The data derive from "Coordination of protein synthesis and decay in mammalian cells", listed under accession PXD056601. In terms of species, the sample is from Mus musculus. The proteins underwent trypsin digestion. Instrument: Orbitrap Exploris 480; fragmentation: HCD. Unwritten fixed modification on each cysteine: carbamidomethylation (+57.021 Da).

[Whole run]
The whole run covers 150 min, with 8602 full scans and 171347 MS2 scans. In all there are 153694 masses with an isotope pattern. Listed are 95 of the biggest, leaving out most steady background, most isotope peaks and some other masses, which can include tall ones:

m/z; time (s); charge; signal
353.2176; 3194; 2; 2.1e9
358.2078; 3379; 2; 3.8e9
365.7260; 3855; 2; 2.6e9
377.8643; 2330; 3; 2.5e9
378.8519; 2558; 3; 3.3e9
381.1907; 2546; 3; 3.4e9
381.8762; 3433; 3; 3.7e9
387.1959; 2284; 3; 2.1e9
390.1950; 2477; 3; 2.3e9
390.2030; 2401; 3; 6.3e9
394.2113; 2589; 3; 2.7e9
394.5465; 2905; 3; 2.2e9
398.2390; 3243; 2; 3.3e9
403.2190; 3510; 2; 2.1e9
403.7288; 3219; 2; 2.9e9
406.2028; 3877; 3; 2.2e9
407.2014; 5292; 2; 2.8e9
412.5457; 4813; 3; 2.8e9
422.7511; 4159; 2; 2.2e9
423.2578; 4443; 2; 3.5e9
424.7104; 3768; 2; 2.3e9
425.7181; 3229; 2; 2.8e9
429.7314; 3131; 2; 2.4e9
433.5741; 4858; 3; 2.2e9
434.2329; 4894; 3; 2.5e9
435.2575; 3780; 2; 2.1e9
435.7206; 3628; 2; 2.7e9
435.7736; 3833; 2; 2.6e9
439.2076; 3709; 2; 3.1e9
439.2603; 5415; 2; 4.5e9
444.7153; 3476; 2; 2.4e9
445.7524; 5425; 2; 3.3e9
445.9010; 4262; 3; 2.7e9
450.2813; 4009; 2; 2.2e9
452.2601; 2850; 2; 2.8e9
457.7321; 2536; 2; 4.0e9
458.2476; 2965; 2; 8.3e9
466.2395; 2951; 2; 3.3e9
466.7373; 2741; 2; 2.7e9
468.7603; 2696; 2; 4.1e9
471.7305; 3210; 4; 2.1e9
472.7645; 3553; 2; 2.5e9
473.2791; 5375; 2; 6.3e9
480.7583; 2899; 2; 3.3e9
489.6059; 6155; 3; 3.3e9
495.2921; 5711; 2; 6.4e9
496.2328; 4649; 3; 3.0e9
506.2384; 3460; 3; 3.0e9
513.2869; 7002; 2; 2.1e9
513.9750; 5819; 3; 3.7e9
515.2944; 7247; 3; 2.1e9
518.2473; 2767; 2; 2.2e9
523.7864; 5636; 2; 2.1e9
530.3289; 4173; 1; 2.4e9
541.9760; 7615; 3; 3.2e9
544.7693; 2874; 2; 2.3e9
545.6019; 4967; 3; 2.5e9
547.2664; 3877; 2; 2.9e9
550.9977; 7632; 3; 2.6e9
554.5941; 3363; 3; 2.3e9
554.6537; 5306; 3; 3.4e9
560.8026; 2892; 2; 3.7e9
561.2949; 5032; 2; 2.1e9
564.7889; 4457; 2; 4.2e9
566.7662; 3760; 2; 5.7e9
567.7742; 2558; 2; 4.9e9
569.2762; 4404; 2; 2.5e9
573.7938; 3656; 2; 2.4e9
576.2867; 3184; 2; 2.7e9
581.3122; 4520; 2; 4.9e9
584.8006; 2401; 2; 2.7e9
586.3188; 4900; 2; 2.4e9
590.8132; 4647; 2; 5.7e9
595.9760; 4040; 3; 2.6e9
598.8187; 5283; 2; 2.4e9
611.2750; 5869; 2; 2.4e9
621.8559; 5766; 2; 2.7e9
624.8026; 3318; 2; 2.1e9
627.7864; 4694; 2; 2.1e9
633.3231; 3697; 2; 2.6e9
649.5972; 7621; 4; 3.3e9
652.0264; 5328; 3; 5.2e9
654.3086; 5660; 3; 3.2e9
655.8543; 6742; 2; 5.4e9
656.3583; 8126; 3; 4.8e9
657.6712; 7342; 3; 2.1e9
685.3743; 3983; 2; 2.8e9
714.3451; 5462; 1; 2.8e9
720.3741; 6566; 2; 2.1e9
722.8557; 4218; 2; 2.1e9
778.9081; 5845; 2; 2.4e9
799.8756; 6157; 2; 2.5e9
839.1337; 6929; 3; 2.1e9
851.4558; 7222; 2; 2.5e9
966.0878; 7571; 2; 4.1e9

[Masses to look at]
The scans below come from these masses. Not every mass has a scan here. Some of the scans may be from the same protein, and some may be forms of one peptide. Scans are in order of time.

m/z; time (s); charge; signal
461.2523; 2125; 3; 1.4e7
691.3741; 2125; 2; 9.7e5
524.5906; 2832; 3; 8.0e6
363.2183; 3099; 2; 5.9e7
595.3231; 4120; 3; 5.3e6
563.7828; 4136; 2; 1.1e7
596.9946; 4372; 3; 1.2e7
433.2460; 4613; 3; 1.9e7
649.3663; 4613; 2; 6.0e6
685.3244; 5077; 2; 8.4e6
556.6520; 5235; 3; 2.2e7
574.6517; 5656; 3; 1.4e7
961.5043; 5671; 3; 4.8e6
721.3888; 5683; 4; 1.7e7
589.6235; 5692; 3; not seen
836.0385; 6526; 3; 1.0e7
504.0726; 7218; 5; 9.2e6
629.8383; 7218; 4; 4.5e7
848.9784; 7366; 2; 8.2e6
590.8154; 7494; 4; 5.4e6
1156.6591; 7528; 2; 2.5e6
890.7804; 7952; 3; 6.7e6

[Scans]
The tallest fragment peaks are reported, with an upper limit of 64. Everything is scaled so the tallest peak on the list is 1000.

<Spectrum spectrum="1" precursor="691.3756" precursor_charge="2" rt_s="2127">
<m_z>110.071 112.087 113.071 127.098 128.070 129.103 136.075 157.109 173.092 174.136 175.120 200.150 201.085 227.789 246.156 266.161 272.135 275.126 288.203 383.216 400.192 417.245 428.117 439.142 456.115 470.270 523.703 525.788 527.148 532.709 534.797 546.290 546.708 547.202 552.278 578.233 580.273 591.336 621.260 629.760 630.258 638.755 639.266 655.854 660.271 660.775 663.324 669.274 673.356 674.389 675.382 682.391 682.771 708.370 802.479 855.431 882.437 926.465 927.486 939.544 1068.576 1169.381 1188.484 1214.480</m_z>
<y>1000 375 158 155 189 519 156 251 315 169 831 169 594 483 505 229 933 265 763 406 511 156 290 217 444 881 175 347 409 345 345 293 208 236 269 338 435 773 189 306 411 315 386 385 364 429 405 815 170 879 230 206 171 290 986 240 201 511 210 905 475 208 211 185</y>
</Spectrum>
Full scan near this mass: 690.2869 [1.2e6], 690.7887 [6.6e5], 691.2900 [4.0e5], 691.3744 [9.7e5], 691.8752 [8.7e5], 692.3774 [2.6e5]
ID: AEIEHKKEELR - secure
From: Conserved oligomeric Golgi complex subunit 1 (Cog1, Q9Z160)
Fragment assignments: 110.07 [imm H]; 112.09 [imm R-NH3]; 157.11 [y1-H2O]; 173.09 [a2]; 175.12 [y1]; 201.09 [b2]; 266.16 [int HK]; 288.20 [y2]; 417.25 [y3]; 470.27 [y7++]; 525.79 [y8-H2O++]; 534.80 [y8++]; 546.29 [y4]; 552.28 [a5]; 580.27 [b5]; 591.34 [y9++]; 655.85 [y10++]; 674.39 [y5]; 708.37 [b6]; 802.48 [y6]; 939.54 [y7]; 1068.58 [y8]

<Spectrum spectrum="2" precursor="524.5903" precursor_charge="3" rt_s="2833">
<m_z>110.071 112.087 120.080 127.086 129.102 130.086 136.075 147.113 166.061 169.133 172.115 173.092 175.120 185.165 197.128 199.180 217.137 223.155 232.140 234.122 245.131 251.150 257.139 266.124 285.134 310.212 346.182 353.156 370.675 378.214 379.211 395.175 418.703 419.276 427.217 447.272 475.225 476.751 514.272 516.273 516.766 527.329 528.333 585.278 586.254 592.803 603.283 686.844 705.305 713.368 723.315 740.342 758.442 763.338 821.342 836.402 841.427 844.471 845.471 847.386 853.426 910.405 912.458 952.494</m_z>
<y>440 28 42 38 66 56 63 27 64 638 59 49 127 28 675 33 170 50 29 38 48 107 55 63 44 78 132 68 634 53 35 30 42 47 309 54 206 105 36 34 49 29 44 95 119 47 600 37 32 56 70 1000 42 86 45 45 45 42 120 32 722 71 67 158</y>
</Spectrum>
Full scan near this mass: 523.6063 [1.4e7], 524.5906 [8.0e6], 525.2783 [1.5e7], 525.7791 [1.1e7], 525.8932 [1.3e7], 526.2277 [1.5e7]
ID: MLATDGAAQQAHTTR - probable
From: KAT8 regulatory NSL complex subunit 2 (Kansl2, Q8BQR4)
Fragment assignments: 110.07 [imm H]; 112.09 [imm R-NH3]; 175.12 [y1]; 217.14 [a2]; 245.13 [b2]; 514.27 [y4]; 713.37 [y6]; 841.43 [y7]; 912.46 [y8]

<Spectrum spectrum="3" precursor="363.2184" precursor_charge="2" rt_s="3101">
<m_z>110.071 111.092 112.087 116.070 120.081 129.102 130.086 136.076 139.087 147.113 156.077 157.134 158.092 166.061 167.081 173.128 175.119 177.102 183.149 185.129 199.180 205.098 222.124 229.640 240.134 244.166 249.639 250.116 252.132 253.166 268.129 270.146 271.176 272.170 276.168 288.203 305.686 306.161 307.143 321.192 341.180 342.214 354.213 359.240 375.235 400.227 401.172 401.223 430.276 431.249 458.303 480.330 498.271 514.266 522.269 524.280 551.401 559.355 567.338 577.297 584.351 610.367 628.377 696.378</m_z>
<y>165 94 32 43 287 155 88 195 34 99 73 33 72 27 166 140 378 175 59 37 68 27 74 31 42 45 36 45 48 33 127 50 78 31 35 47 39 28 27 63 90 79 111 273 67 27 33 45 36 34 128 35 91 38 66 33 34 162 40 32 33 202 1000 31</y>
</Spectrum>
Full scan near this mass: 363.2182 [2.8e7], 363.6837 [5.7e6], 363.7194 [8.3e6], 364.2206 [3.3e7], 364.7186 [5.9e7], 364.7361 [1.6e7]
ID: not identified

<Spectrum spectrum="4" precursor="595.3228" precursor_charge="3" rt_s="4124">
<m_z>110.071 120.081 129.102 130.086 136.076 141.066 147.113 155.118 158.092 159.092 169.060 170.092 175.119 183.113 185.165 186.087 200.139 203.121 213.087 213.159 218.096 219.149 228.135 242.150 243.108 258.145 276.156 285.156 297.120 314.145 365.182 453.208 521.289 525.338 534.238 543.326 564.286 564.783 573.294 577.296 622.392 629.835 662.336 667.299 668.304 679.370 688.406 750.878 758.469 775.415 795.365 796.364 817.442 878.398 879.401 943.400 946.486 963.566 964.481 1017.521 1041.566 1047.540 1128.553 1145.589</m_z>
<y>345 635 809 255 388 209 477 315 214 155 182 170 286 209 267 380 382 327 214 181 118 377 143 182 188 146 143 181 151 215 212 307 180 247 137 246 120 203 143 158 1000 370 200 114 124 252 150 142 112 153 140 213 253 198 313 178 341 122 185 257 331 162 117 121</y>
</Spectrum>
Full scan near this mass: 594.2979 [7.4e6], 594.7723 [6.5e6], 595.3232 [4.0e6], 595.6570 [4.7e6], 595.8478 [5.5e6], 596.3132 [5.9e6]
ID: ANQLVLQNQLKEEEK - secure
From: BRCA1-associated protein (Brap, Q99MP8)
Fragment assignments: 129.10 [y1-H2O]; 130.09 [y1-NH3]; 147.11 [y1]; 158.09 [a2]; 169.06 [b2-NH3]; 186.09 [b2]; 258.15 [y2-H2O]; 276.16 [y2]; 297.12 [b3-NH3]; 314.15 [b3]; 534.24 [y4]; 564.29 [y9-H2O++]; 564.78 [y9-NH3++]; 573.29 [y9++]; 629.84 [y10++]; 662.34 [y5]; 679.37 [y11++]; 775.42 [y6]; 1017.52 [y8]; 1128.55 [y9-NH3]; 1145.59 [y9]

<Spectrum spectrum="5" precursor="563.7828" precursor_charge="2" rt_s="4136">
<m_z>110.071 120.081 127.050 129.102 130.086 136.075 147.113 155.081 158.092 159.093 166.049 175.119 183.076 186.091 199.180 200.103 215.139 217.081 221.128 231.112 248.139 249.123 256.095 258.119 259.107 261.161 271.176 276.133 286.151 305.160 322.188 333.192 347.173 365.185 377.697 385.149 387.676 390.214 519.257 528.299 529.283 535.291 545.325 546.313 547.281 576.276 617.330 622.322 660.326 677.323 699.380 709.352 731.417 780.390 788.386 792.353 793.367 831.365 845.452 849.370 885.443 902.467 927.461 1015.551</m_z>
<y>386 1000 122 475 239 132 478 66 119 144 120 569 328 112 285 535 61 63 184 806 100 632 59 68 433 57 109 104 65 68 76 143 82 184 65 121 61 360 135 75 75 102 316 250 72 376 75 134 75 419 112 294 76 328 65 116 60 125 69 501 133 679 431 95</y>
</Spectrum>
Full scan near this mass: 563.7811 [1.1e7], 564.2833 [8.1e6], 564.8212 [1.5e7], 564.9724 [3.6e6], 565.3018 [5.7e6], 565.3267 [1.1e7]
ID: AQFASSGLSMK - secure
From: Conserved oligomeric Golgi complex subunit 1 (Cog1, Q9Z160)
Fragment assignments: 120.08 [imm F]; 129.10 [y1-H2O]; 130.09 [y1-NH3]; 147.11 [y1]; 183.08 [b2-NH3]; 200.10 [b2]; 347.17 [b3]; 365.19 [y3]; 519.26 [y10-H2O++]; 535.29 [y5]; 622.32 [y6]; 709.35 [y7]; 780.39 [y8]; 927.46 [y9]
Another precursor seems to contribute: EFGDTGEGWK (2+), giving 333.19 [y2]; 390.21 [y3]; 576.28 [y5]; 677.32 [y6]; 792.35 [y7]; 849.37 [y8]

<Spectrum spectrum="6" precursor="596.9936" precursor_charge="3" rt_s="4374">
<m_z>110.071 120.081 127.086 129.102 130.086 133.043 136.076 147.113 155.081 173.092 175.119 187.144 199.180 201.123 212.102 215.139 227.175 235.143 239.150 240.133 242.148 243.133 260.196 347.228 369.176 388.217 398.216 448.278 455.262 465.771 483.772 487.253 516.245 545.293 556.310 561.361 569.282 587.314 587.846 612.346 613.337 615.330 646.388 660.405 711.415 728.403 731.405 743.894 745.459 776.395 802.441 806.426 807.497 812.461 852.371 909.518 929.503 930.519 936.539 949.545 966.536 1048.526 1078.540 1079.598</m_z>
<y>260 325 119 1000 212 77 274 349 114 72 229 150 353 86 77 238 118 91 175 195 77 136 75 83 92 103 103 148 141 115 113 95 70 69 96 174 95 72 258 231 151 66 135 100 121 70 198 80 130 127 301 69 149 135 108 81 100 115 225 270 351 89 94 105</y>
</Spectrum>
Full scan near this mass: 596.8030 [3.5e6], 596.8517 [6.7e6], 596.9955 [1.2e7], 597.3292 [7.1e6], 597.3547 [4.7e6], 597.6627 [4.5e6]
ID: ATIQTLLNQSHHGAGIK - probable
From: Conserved oligomeric Golgi complex subunit 1 (Cog1, Q9Z160)
Fragment assignments: 110.07 [imm H]; 129.10 [y1-H2O]; 130.09 [y1-NH3]; 147.11 [y1]; 155.08 [b2-H2O]; 173.09 [b2]; 260.20 [y2]; 743.89 [y14-NH3++]; 806.43 [y8]; 1048.53 [y10]

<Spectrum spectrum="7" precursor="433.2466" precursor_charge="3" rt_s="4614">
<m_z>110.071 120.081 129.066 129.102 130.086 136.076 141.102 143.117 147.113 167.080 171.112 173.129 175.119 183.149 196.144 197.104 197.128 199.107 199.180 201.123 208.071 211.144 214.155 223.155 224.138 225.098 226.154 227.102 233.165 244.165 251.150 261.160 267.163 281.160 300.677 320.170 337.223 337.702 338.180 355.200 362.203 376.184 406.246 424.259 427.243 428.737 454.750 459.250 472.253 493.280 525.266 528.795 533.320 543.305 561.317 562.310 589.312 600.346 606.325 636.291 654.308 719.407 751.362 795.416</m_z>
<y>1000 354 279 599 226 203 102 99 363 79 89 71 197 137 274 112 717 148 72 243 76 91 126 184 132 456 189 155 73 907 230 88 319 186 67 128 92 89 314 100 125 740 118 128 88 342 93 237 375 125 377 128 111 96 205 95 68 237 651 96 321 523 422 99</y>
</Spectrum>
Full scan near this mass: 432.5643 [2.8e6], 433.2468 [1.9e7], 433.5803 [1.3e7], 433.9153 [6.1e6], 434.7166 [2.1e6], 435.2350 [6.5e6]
ID: QIISHLFSQPK - secure
From: Nuclear pore complex protein Nup160 (Nup160, Q9Z0W3)
Fragment assignments: 110.07 [imm H]; 120.08 [imm F]; 129.10 [y1-H2O]; 130.09 [y1-NH3]; 147.11 [y1]; 173.13 [int IS-CO]; 197.10 [int SH-CO]; 201.12 [int IS]; 214.16 [a2]; 223.16 [int HL-CO]; 224.14 [b2-H2O]; 225.10 [int SH]; 226.15 [y2-H2O]; 233.17 [int LF-CO]; 244.17 [y2]; 251.15 [int HL]; 261.16 [int LF]; 281.16 [b5-H2O++]; 320.17 [int ISH-H2O]; 337.22 [b3-H2O]; 337.70 [b6-H2O++]; 338.18 [int ISH]; 355.20 [y3-NH3]; 424.26 [b4-H2O]; 427.24 [p-H2O+++]; 428.74 [y7++]; 454.75 [b8-H2O++]; 472.25 [y8++]; 528.80 [y9++]; 561.32 [b5-H2O]; 606.33 [y5]; 719.41 [y6]

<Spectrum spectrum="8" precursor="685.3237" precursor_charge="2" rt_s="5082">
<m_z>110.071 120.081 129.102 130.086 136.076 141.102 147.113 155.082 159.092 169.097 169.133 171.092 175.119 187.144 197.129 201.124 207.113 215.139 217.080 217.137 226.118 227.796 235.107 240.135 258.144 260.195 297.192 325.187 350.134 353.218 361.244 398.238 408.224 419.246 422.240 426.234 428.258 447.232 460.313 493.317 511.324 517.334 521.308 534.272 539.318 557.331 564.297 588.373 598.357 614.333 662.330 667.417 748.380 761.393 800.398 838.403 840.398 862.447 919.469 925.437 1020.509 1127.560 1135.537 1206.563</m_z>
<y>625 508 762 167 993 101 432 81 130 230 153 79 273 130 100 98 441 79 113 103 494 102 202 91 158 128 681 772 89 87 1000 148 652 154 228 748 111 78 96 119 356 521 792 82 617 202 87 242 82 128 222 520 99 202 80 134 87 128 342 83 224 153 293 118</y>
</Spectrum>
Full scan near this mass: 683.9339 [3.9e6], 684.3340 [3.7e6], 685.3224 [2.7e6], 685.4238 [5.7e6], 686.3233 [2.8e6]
ID: YADTGTVQDMLR - secure
From: a variant or close relative of Conserved oligomeric Golgi complex subunit 1 (Cog1, Q9Z160)
Fragment assignments: 136.08 [imm Y]; 175.12 [y1]; 207.11 [a2]; 235.11 [b2]; 240.14 [int GTV-H2O]; 258.14 [int GTV]; 350.13 [b3]; 419.25 [y3]; 534.27 [y4]; 662.33 [y5]; 761.39 [y6]; 862.45 [y7]; 919.47 [y8]; 1020.51 [y9]; 1135.54 [y10]; 1206.56 [y11]

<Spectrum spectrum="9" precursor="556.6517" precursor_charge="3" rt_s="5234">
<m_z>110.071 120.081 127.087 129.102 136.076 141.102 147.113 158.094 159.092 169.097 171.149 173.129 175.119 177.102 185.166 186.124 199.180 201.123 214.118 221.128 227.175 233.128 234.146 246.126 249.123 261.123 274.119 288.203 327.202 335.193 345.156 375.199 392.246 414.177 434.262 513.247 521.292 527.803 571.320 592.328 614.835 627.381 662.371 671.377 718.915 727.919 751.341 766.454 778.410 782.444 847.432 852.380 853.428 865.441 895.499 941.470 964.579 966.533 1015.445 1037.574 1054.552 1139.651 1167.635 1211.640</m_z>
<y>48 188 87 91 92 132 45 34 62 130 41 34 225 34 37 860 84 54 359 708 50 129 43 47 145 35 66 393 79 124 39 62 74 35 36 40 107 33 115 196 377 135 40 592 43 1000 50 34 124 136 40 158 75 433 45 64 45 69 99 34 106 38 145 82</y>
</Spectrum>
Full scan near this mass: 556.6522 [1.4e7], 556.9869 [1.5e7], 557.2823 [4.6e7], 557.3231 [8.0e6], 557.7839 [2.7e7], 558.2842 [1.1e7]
ID: NVILSSAAERPLEIR - secure
From: Ribonuclease P protein subunit p30 (Rpp30, O88796)
Fragment assignments: 158.09 [y1-NH3]; 173.13 [int LS-CO]; 175.12 [y1]; 186.12 [a2]; 199.18 [int IL-CO]; 201.12 [int LS]; 214.12 [b2]; 227.18 [int IL]; 288.20 [y2]; 327.20 [b3]; 392.25 [y6++]; 521.29 [b10++]; 527.80 [y9++]; 571.32 [y10++]; 614.84 [y11++]; 627.38 [y5]; 662.37 [y12-H2O++]; 671.38 [y12++]; 718.92 [y13-H2O++]; 727.92 [y13++]; 766.45 [y6-NH3]; 895.50 [y7-NH3]; 966.53 [y8-NH3]; 1037.57 [y9-NH3]; 1211.64 [y11-NH3]
Another precursor seems to contribute: TFSWASVTSK (2+), giving 147.11 [y1]; 234.15 [y2]; 249.12 [b2]; 335.19 [y3]; 434.26 [y4]; 592.33 [y6]; 778.41 [y7]; 865.44 [y8]

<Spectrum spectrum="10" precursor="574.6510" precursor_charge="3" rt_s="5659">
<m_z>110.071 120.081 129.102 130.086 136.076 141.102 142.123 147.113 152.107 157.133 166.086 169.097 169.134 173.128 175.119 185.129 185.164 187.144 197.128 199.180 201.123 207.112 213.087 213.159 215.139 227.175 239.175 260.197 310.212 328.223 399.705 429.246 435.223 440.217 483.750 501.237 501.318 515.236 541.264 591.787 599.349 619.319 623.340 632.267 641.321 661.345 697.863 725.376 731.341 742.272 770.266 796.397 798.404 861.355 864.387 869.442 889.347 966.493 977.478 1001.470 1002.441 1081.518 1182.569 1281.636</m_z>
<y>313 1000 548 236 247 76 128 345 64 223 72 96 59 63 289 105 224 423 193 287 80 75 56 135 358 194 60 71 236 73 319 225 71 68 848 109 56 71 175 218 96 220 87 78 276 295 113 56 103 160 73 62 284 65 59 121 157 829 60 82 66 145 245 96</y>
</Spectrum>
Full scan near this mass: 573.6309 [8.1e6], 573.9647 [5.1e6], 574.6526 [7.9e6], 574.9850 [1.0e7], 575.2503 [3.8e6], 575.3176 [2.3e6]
ID: LTIIVTDPAHCNVLR - secure
From: Ribonuclease P protein subunit p30 (Rpp30, O88796)
Fragment assignments: 110.07 [imm H]; 141.10 [int PA-CO]; 169.10 [int PA]; 173.13 [int VT-CO]; 175.12 [y1]; 185.16 [int IV-CO]; 187.14 [a2]; 197.13 [b2-H2O]; 199.18 [int II-CO]; 201.12 [int VT]; 213.09 [int DP]; 213.16 [int IV]; 215.14 [b2]; 227.18 [int II]; 310.21 [b3-H2O]; 328.22 [b3]; 399.71 [y6++]; 435.22 [y7++]; 483.75 [y8++]; 501.32 [y4]; 541.26 [y9++]; 591.79 [y10++]; 641.32 [y11++]; 661.35 [y5]; 697.86 [y12++]; 798.40 [y6]; 869.44 [y7]; 966.49 [y8]; 1081.52 [y9]; 1182.57 [y10]; 1281.64 [y11]

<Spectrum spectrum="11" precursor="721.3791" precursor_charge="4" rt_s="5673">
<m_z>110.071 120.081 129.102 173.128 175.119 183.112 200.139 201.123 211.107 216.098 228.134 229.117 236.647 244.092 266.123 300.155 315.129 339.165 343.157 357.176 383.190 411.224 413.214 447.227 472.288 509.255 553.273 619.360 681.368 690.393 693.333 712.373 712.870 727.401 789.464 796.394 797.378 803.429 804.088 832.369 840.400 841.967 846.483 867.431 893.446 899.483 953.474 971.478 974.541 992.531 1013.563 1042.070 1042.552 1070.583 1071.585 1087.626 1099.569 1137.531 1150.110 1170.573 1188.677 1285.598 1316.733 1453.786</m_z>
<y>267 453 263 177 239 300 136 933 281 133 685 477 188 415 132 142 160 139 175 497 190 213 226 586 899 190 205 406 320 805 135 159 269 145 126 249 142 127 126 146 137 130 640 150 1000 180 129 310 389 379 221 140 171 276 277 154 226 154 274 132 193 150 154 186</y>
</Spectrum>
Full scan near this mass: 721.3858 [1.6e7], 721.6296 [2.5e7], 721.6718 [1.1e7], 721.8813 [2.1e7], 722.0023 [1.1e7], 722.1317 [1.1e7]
ID: INEVQTDVSVDTKHQTLQGVAFPISR - secure
From: Twinfilin-1 (Twf1, Q91YR1)
Fragment assignments: 110.07 [imm H]; 120.08 [imm F]; 173.13 [int IS-CO]; 175.12 [y1]; 183.11 [int IS-H2O]; 200.14 [a2]; 201.12 [int IS]; 211.11 [b2-NH3]; 216.10 [int NE-CO]; 228.13 [b2]; 229.12 [int EV]; 236.65 [y4++]; 244.09 [int NE]; 266.12 [int HQ]; 339.17 [b3-H2O]; 357.18 [b3]; 472.29 [y4]; 619.36 [y5]; 690.39 [y6]; 727.40 [y13++]; 789.46 [y7]; 841.97 [y15++]; 846.48 [y8]; 899.48 [y16++]; 974.54 [y9]; 992.53 [y18++]; 1042.07 [y19++]; 1087.63 [y10]; 1150.11 [y21++]; 1188.68 [y11]; 1316.73 [y12]; 1453.79 [y13]
Another precursor seems to contribute: EANIHQFIDSLPDKYNTR (3+), giving 315.13 [b3]; 553.27 [y4]; 681.37 [y5]; 693.33 [b6]; 796.39 [y6]; 840.40 [b7]; 893.45 [y7]

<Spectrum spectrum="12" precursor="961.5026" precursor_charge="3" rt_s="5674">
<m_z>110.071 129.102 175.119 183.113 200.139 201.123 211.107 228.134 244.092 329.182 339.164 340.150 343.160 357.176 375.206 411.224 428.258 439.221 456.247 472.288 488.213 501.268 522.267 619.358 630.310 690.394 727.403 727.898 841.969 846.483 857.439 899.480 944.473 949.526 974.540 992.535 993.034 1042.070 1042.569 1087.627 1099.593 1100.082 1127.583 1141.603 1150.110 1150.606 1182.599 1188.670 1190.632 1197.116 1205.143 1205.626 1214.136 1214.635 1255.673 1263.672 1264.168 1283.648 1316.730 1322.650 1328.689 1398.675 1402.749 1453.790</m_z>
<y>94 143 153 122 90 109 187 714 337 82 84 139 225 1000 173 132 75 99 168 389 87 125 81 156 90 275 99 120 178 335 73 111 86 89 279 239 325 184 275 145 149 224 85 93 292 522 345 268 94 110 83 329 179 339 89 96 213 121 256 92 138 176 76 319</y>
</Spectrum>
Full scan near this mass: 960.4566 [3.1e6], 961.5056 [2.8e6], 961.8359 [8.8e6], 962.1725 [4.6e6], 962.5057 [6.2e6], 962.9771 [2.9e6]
Same neutral mass as scan 11, at another charge and at about the same time. Recurring here: scan 11's y12, y13, y13++, y15++, y16++, y18++, y19++ and y21++.
ID: INEVQTDVSVDTKHQTLQGVAFPISR - secure
From: Twinfilin-1 (Twf1, Q91YR1)
Fragment assignments: 110.07 [imm H]; 175.12 [y1]; 183.11 [int IS-H2O]; 200.14 [a2]; 201.12 [int IS]; 211.11 [b2-NH3]; 228.13 [b2]; 244.09 [int NE]; 329.18 [a3]; 339.16 [b3-H2O]; 340.15 [b3-NH3]; 343.16 [int NEV]; 357.18 [b3]; 439.22 [b4-NH3]; 456.25 [b4]; 472.29 [y4]; 619.36 [y5]; 690.39 [y6]; 727.40 [y13++]; 727.90 [y13++ isotope]; 841.97 [y15++]; 846.48 [y8]; 899.48 [y16++]; 974.54 [y9]; 992.54 [y18++]; 993.03 [y18++ isotope]; 1042.07 [y19++]; 1042.57 [y19++ isotope]; 1087.63 [y10]; 1099.59 [y20++]; 1141.60 [y21-NH3++]; 1150.11 [y21++]; 1150.61 [y21++ isotope]; 1188.67 [y11]; 1197.12 [b22-H2O++]; 1205.14 [y22-H2O++]; 1205.63 [y22-NH3++]; 1214.14 [y22++]; 1214.64 [y22++ isotope]; 1263.67 [y23++]; 1264.17 [y23++ isotope]; 1316.73 [y12]; 1453.79 [y13]

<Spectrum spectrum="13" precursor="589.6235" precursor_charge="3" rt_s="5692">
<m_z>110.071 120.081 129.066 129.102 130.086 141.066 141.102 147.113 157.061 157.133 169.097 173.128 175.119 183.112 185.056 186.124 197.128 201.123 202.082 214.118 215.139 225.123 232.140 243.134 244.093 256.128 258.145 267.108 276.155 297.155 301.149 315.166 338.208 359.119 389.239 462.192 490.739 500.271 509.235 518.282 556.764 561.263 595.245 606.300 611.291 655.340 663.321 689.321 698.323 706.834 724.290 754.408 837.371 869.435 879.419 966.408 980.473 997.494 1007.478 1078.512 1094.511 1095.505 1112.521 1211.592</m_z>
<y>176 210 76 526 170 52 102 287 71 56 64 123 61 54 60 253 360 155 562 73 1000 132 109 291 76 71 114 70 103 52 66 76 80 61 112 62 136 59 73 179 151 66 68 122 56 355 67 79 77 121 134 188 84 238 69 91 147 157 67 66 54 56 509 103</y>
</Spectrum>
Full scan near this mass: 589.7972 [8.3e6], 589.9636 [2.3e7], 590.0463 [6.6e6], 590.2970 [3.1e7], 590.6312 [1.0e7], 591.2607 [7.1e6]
ID: SGLKGDIGDPGDPGEAGPK - favoured
From: Collagen alpha-6(VI) chain (Col6a6, Q8C6K9), if the peptide is right
Fragment assignments: 129.10 [y1-H2O]; 130.09 [y1-NH3]; 147.11 [y1]; 258.15 [b3]; 301.15 [int KGD]; 490.74 [b11-NH3++]; 509.24 [int PGEAGP]; 556.76 [b12++]; 655.34 [y7]; 689.32 [b15-H2O++]; 698.32 [b15++]; 980.47 [b11-NH3]; 997.49 [b11]; 1094.51 [b12-H2O]; 1095.51 [b12-H2O isotope]; 1112.52 [b12]

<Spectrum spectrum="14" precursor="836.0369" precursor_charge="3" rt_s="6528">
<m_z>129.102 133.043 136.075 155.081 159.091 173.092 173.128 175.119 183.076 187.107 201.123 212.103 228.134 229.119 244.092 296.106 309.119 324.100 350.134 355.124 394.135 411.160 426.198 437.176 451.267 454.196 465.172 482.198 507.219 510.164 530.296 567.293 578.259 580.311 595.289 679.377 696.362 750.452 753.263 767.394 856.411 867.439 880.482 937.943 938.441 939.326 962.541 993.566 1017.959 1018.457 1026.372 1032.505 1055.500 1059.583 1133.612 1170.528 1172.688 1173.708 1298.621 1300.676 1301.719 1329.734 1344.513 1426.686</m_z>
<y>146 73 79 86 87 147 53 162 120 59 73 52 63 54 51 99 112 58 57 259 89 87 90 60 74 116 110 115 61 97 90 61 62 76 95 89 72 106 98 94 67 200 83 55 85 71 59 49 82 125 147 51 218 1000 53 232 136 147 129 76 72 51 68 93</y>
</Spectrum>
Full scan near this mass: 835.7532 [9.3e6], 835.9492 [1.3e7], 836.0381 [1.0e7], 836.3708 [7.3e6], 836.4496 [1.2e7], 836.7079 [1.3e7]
ID: EAGDVCYADVQKDGMGMVEYLR - secure
From: Serine/arginine-rich splicing factor 9 (Srsf9, Q9D0B0)
Fragment assignments: 133.04 [imm C(cam)]; 136.08 [imm Y]; 173.09 [a2]; 175.12 [y1]; 183.08 [b2-H2O]; 244.09 [int AGD]; 350.13 [int YAD]; 355.12 [b4-H2O]; 451.27 [y3]; 454.20 [b5-H2O]; 510.16 [int CYAD]; 580.31 [y4]; 679.38 [y5]; 856.41 [y15++]; 867.44 [y7]; 937.94 [y16++]; 938.44 [y16++ isotope]; 1017.96 [y17++]; 1018.46 [y17++ isotope]; 1055.50 [y9]; 1170.53 [y10]; 1298.62 [y11]; 1426.69 [y12]

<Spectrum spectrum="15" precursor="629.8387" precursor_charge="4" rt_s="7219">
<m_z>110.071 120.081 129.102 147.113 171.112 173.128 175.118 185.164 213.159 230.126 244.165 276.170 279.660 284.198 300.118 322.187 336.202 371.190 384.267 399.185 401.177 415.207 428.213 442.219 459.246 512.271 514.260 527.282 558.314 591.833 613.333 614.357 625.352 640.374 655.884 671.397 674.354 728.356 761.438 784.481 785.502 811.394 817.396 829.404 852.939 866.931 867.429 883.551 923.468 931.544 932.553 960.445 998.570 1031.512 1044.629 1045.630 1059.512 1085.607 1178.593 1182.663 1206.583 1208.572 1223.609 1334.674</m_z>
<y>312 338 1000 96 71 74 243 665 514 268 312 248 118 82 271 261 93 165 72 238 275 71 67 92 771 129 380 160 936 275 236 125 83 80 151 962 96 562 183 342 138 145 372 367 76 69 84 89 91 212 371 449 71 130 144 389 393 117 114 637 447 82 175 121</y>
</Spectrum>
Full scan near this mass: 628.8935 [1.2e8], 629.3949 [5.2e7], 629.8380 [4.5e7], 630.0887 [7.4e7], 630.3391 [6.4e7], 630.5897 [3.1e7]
ID: REDIVDTMVFKPSDVLLVHFR - secure
From: Ataxin-2-like protein (Atxn2l, Q7TQH0)
Fragment assignments: 110.07 [imm H]; 120.08 [imm F]; 175.12 [y1]; 185.16 [int IV-CO]; 213.16 [int IV]; 230.13 [y3++]; 276.17 [int FK]; 279.66 [y4++]; 300.12 [int PSD]; 322.19 [y2]; 336.20 [y5++]; 399.19 [int PSDV]; 401.18 [b3]; 415.21 [b7++]; 428.21 [int KPSD]; 442.22 [y3-NH3]; 459.25 [y3]; 512.27 [int PSDVL]; 514.26 [b4]; 558.31 [y4]; 591.83 [y10++]; 613.33 [b5]; 625.35 [int PSDVLL]; 655.88 [y11++]; 671.40 [y5]; 728.36 [b6]; 784.48 [y6]; 811.39 [b7-H2O]; 817.40 [b14++]; 829.40 [b7]; 866.93 [b15++]; 867.43 [b15++ isotope]; 883.55 [y7]; 923.47 [b16++]; 960.45 [b8]; 998.57 [y8]; 1031.51 [a9]; 1059.51 [b9]; 1085.61 [y9]; 1182.66 [y10]; 1206.58 [b10]; 1334.67 [b11]

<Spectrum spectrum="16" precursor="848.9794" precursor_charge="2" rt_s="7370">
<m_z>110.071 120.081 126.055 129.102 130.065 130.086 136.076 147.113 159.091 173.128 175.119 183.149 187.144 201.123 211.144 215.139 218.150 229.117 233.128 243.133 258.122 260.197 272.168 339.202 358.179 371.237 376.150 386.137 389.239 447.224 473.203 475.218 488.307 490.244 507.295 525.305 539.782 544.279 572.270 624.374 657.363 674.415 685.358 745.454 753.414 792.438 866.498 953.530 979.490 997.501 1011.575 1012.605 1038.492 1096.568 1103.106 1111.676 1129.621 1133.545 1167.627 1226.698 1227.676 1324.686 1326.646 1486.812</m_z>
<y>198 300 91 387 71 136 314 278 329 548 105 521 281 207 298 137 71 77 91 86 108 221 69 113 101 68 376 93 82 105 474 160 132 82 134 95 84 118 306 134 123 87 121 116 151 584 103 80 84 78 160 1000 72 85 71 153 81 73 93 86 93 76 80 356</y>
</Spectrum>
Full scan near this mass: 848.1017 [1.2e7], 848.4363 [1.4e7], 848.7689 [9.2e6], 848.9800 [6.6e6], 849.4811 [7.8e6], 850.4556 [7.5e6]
ID: LPPYDVPGIASVVELK - secure
From: Nuclear pore complex protein Nup160 (Nup160, Q9Z0W3)
Fragment assignments: 129.10 [y1-H2O]; 130.09 [y1-NH3]; 136.08 [imm Y]; 147.11 [y1]; 183.15 [a2]; 211.14 [b2]; 260.20 [y2]; 339.20 [int PGIA]; 358.18 [int PPY]; 376.15 [int PYD]; 389.24 [y3]; 473.20 [int PPYD]; 475.22 [int PYDV]; 488.31 [y4]; 525.31 [int PGIASV]; 572.27 [int PPYDV]; 657.36 [a6]; 674.42 [y6]; 685.36 [b6]; 745.45 [y7]; 792.44 [y15++]; 1012.61 [y10]; 1111.68 [y11]; 1226.70 [y12]; 1486.81 [y14]

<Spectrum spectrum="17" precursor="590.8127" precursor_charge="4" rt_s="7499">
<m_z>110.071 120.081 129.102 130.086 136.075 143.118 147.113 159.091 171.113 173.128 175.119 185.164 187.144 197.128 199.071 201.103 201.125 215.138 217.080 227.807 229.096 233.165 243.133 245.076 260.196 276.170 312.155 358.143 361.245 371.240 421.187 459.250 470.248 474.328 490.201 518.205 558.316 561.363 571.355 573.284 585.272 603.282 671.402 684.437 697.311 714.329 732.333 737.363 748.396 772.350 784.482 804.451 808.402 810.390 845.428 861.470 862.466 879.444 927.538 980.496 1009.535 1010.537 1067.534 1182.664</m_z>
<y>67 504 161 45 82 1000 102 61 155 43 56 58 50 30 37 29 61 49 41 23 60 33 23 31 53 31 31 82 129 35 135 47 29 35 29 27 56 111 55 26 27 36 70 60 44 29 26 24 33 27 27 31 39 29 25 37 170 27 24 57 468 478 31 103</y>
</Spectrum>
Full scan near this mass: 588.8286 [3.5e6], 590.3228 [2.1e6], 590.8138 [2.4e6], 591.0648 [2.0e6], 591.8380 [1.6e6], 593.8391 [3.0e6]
Compared with scan 15, the neutral mass is about 156.10 Da lighter. Shared peaks include that scan's y1, y3, y4, y5, y6 and y10. Moved by the same mass, divided by the ion's charge: that scan's b3 to 245.08 (b2 here), b16++ to 845.43 (b15++ here).
ID: EDIVDTMVFKPSDVLLVHFR - probable
From: Ataxin-2-like protein (Atxn2l, Q7TQH0)
Fragment assignments: 110.07 [imm H]; 120.08 [imm F]; 175.12 [y1]; 217.08 [a2]; 245.08 [b2]; 459.25 [y3]; 558.32 [y4]; 671.40 [y5]; 784.48 [y6]; 845.43 [b15++]; 1182.66 [y10]

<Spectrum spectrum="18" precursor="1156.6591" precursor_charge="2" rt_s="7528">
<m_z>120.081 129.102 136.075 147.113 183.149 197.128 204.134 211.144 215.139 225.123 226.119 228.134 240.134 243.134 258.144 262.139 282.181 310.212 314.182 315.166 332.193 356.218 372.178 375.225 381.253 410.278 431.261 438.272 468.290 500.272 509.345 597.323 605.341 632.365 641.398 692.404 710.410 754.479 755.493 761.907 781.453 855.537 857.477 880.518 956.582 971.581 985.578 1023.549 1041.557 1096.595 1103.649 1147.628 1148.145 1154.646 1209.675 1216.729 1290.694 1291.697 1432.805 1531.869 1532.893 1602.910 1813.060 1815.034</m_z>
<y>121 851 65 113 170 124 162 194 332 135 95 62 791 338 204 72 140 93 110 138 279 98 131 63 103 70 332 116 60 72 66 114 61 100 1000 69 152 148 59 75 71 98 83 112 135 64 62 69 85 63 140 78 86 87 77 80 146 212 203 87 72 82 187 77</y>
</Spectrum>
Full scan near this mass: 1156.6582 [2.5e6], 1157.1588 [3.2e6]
ID: EIEKPIAVSELFTTLPIVQGK - secure
From: Ribonuclease P protein subunit p30 (Rpp30, O88796)
Fragment assignments: 120.08 [imm F]; 129.10 [y1-H2O]; 147.11 [y1]; 183.15 [int PI-CO]; 204.13 [y2]; 211.14 [int PI]; 215.14 [a2]; 225.12 [b2-H2O]; 228.13 [int VQ]; 240.13 [int EK-H2O]; 243.13 [b2]; 258.14 [int EK]; 282.18 [int PIA]; 310.21 [int PIV]; 314.18 [y3-H2O]; 315.17 [y3-NH3]; 332.19 [y3]; 372.18 [b3]; 381.25 [int PIAV]; 410.28 [int KPIA]; 431.26 [y4]; 438.27 [int PIVQ]; 500.27 [b4]; 597.32 [b5]; 605.34 [b11++]; 641.40 [y6]; 692.40 [b6-H2O]; 710.41 [b6]; 754.48 [y7]; 781.45 [b7]; 855.54 [y8]; 880.52 [b8]; 956.58 [y9]; 1096.60 [b10]; 1103.65 [y10]; 1148.15 [p-NH3++]; 1209.68 [b11]; 1216.73 [y11]; 1432.81 [y13]; 1531.87 [y14]; 1602.91 [y15]; 1813.06 [y17]
Another precursor seems to contribute: ELLVDCYKPTEAFISGLLDK (2+), giving 262.14 [y2]; 356.22 [b3]; 375.23 [y3]; 632.37 [y6]; 1290.69 [y12]

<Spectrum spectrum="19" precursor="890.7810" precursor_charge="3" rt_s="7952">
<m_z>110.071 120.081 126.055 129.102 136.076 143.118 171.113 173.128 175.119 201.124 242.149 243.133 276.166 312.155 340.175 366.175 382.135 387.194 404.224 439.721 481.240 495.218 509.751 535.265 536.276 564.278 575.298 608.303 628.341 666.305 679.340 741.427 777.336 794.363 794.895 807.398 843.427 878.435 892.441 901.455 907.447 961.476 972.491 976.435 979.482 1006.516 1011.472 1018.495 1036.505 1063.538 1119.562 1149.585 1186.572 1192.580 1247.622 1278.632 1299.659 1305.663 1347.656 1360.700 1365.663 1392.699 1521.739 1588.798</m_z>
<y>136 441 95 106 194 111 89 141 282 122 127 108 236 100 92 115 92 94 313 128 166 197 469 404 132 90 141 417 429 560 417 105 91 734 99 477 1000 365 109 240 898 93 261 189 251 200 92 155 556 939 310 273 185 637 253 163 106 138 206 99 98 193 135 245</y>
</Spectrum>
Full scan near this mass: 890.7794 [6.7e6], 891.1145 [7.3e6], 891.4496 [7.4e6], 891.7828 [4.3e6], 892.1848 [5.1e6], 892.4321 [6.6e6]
ID: HEDLLAQATGIESLEGVLQMMQTR - secure
From: Conserved oligomeric Golgi complex subunit 5 (Cog5, Q8C0L8)
Fragment assignments: 110.07 [imm H]; 143.12 [int GI-CO]; 171.11 [int GI]; 173.13 [int SL-CO]; 175.12 [y1]; 201.12 [int SL]; 242.15 [int LQ]; 243.13 [int IE]; 276.17 [y2]; 340.18 [b6++]; 382.14 [b3]; 387.19 [y3-NH3]; 404.22 [y3]; 439.72 [b8++]; 481.24 [b9-H2O++]; 495.22 [b4]; 509.75 [b10-H2O++]; 535.27 [y4]; 575.30 [b11++]; 608.30 [b5]; 666.31 [y5]; 679.34 [b6]; 777.34 [y6-NH3]; 794.36 [y6]; 807.40 [b7]; 878.44 [b8]; 907.45 [y7]; 961.48 [b9-H2O]; 979.48 [b9]; 1006.52 [y8]; 1018.50 [b10-H2O]; 1036.51 [b10]; 1063.54 [y9]; 1149.59 [b11]; 1192.58 [y10]; 1278.63 [b12]; 1305.66 [y11]; 1347.66 [b13-H2O]; 1365.66 [b13]; 1392.70 [y12]; 1521.74 [y13]

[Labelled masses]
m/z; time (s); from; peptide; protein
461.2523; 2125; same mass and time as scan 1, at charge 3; AEIEHKKEELR; Cog1
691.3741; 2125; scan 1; AEIEHKKEELR; Cog1
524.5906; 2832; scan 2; MLATDGAAQQAHTTR; Kansl2
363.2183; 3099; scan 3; unlabelled; -
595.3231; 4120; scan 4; ANQLVLQNQLKEEEK; Brap
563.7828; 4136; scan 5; AQFASSGLSMK; Cog1
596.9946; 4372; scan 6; ATIQTLLNQSHHGAGIK; Cog1
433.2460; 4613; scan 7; QIISHLFSQPK; Nup160
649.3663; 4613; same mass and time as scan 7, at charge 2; QIISHLFSQPK; Nup160
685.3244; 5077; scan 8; YADTGTVQDMLR; a variant or close relative of Cog1
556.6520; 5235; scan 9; NVILSSAAERPLEIR; Rpp30
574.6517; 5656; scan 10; LTIIVTDPAHCNVLR; Rpp30
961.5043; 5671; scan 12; INEVQTDVSVDTKHQTLQGVAFPISR; Twf1
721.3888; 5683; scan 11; INEVQTDVSVDTKHQTLQGVAFPISR; Twf1
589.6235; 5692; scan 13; SGLKGDIGDPGDPGEAGPK (uncertain); Col6a6, if the peptide is right
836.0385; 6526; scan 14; EAGDVCYADVQKDGMGMVEYLR; Srsf9
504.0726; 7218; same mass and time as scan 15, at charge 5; REDIVDTMVFKPSDVLLVHFR; Atxn2l
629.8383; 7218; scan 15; REDIVDTMVFKPSDVLLVHFR; Atxn2l
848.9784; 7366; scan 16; LPPYDVPGIASVVELK; Nup160
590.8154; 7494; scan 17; EDIVDTMVFKPSDVLLVHFR; Atxn2l
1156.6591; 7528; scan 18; EIEKPIAVSELFTTLPIVQGK; Rpp30
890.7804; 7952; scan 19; HEDLLAQATGIESLEGVLQMMQTR; Cog5

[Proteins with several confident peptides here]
- Scans 1, 5, 6 and 8: 4 peptides of Conserved oligomeric Golgi complex subunit 1 (Cog1, Q9Z160) or of its close relatives.
- Scans 7 and 16: 2 peptides of Nuclear pore complex protein Nup160 (Nup160, Q9Z0W3). These scans cover residues 209-224 and 800-810 of its 1402 residues.
- Scans 9, 10 and 18: 3 peptides of Ribonuclease P protein subunit p30 (Rpp30, O88796). These scans cover residues 47-67, 77-91 and 184-198 of its 268 residues.
- Scans 15 and 17: 2 peptides of Ataxin-2-like protein (Atxn2l, Q7TQH0). These scans cover residues 174-194 of its 1049 residues.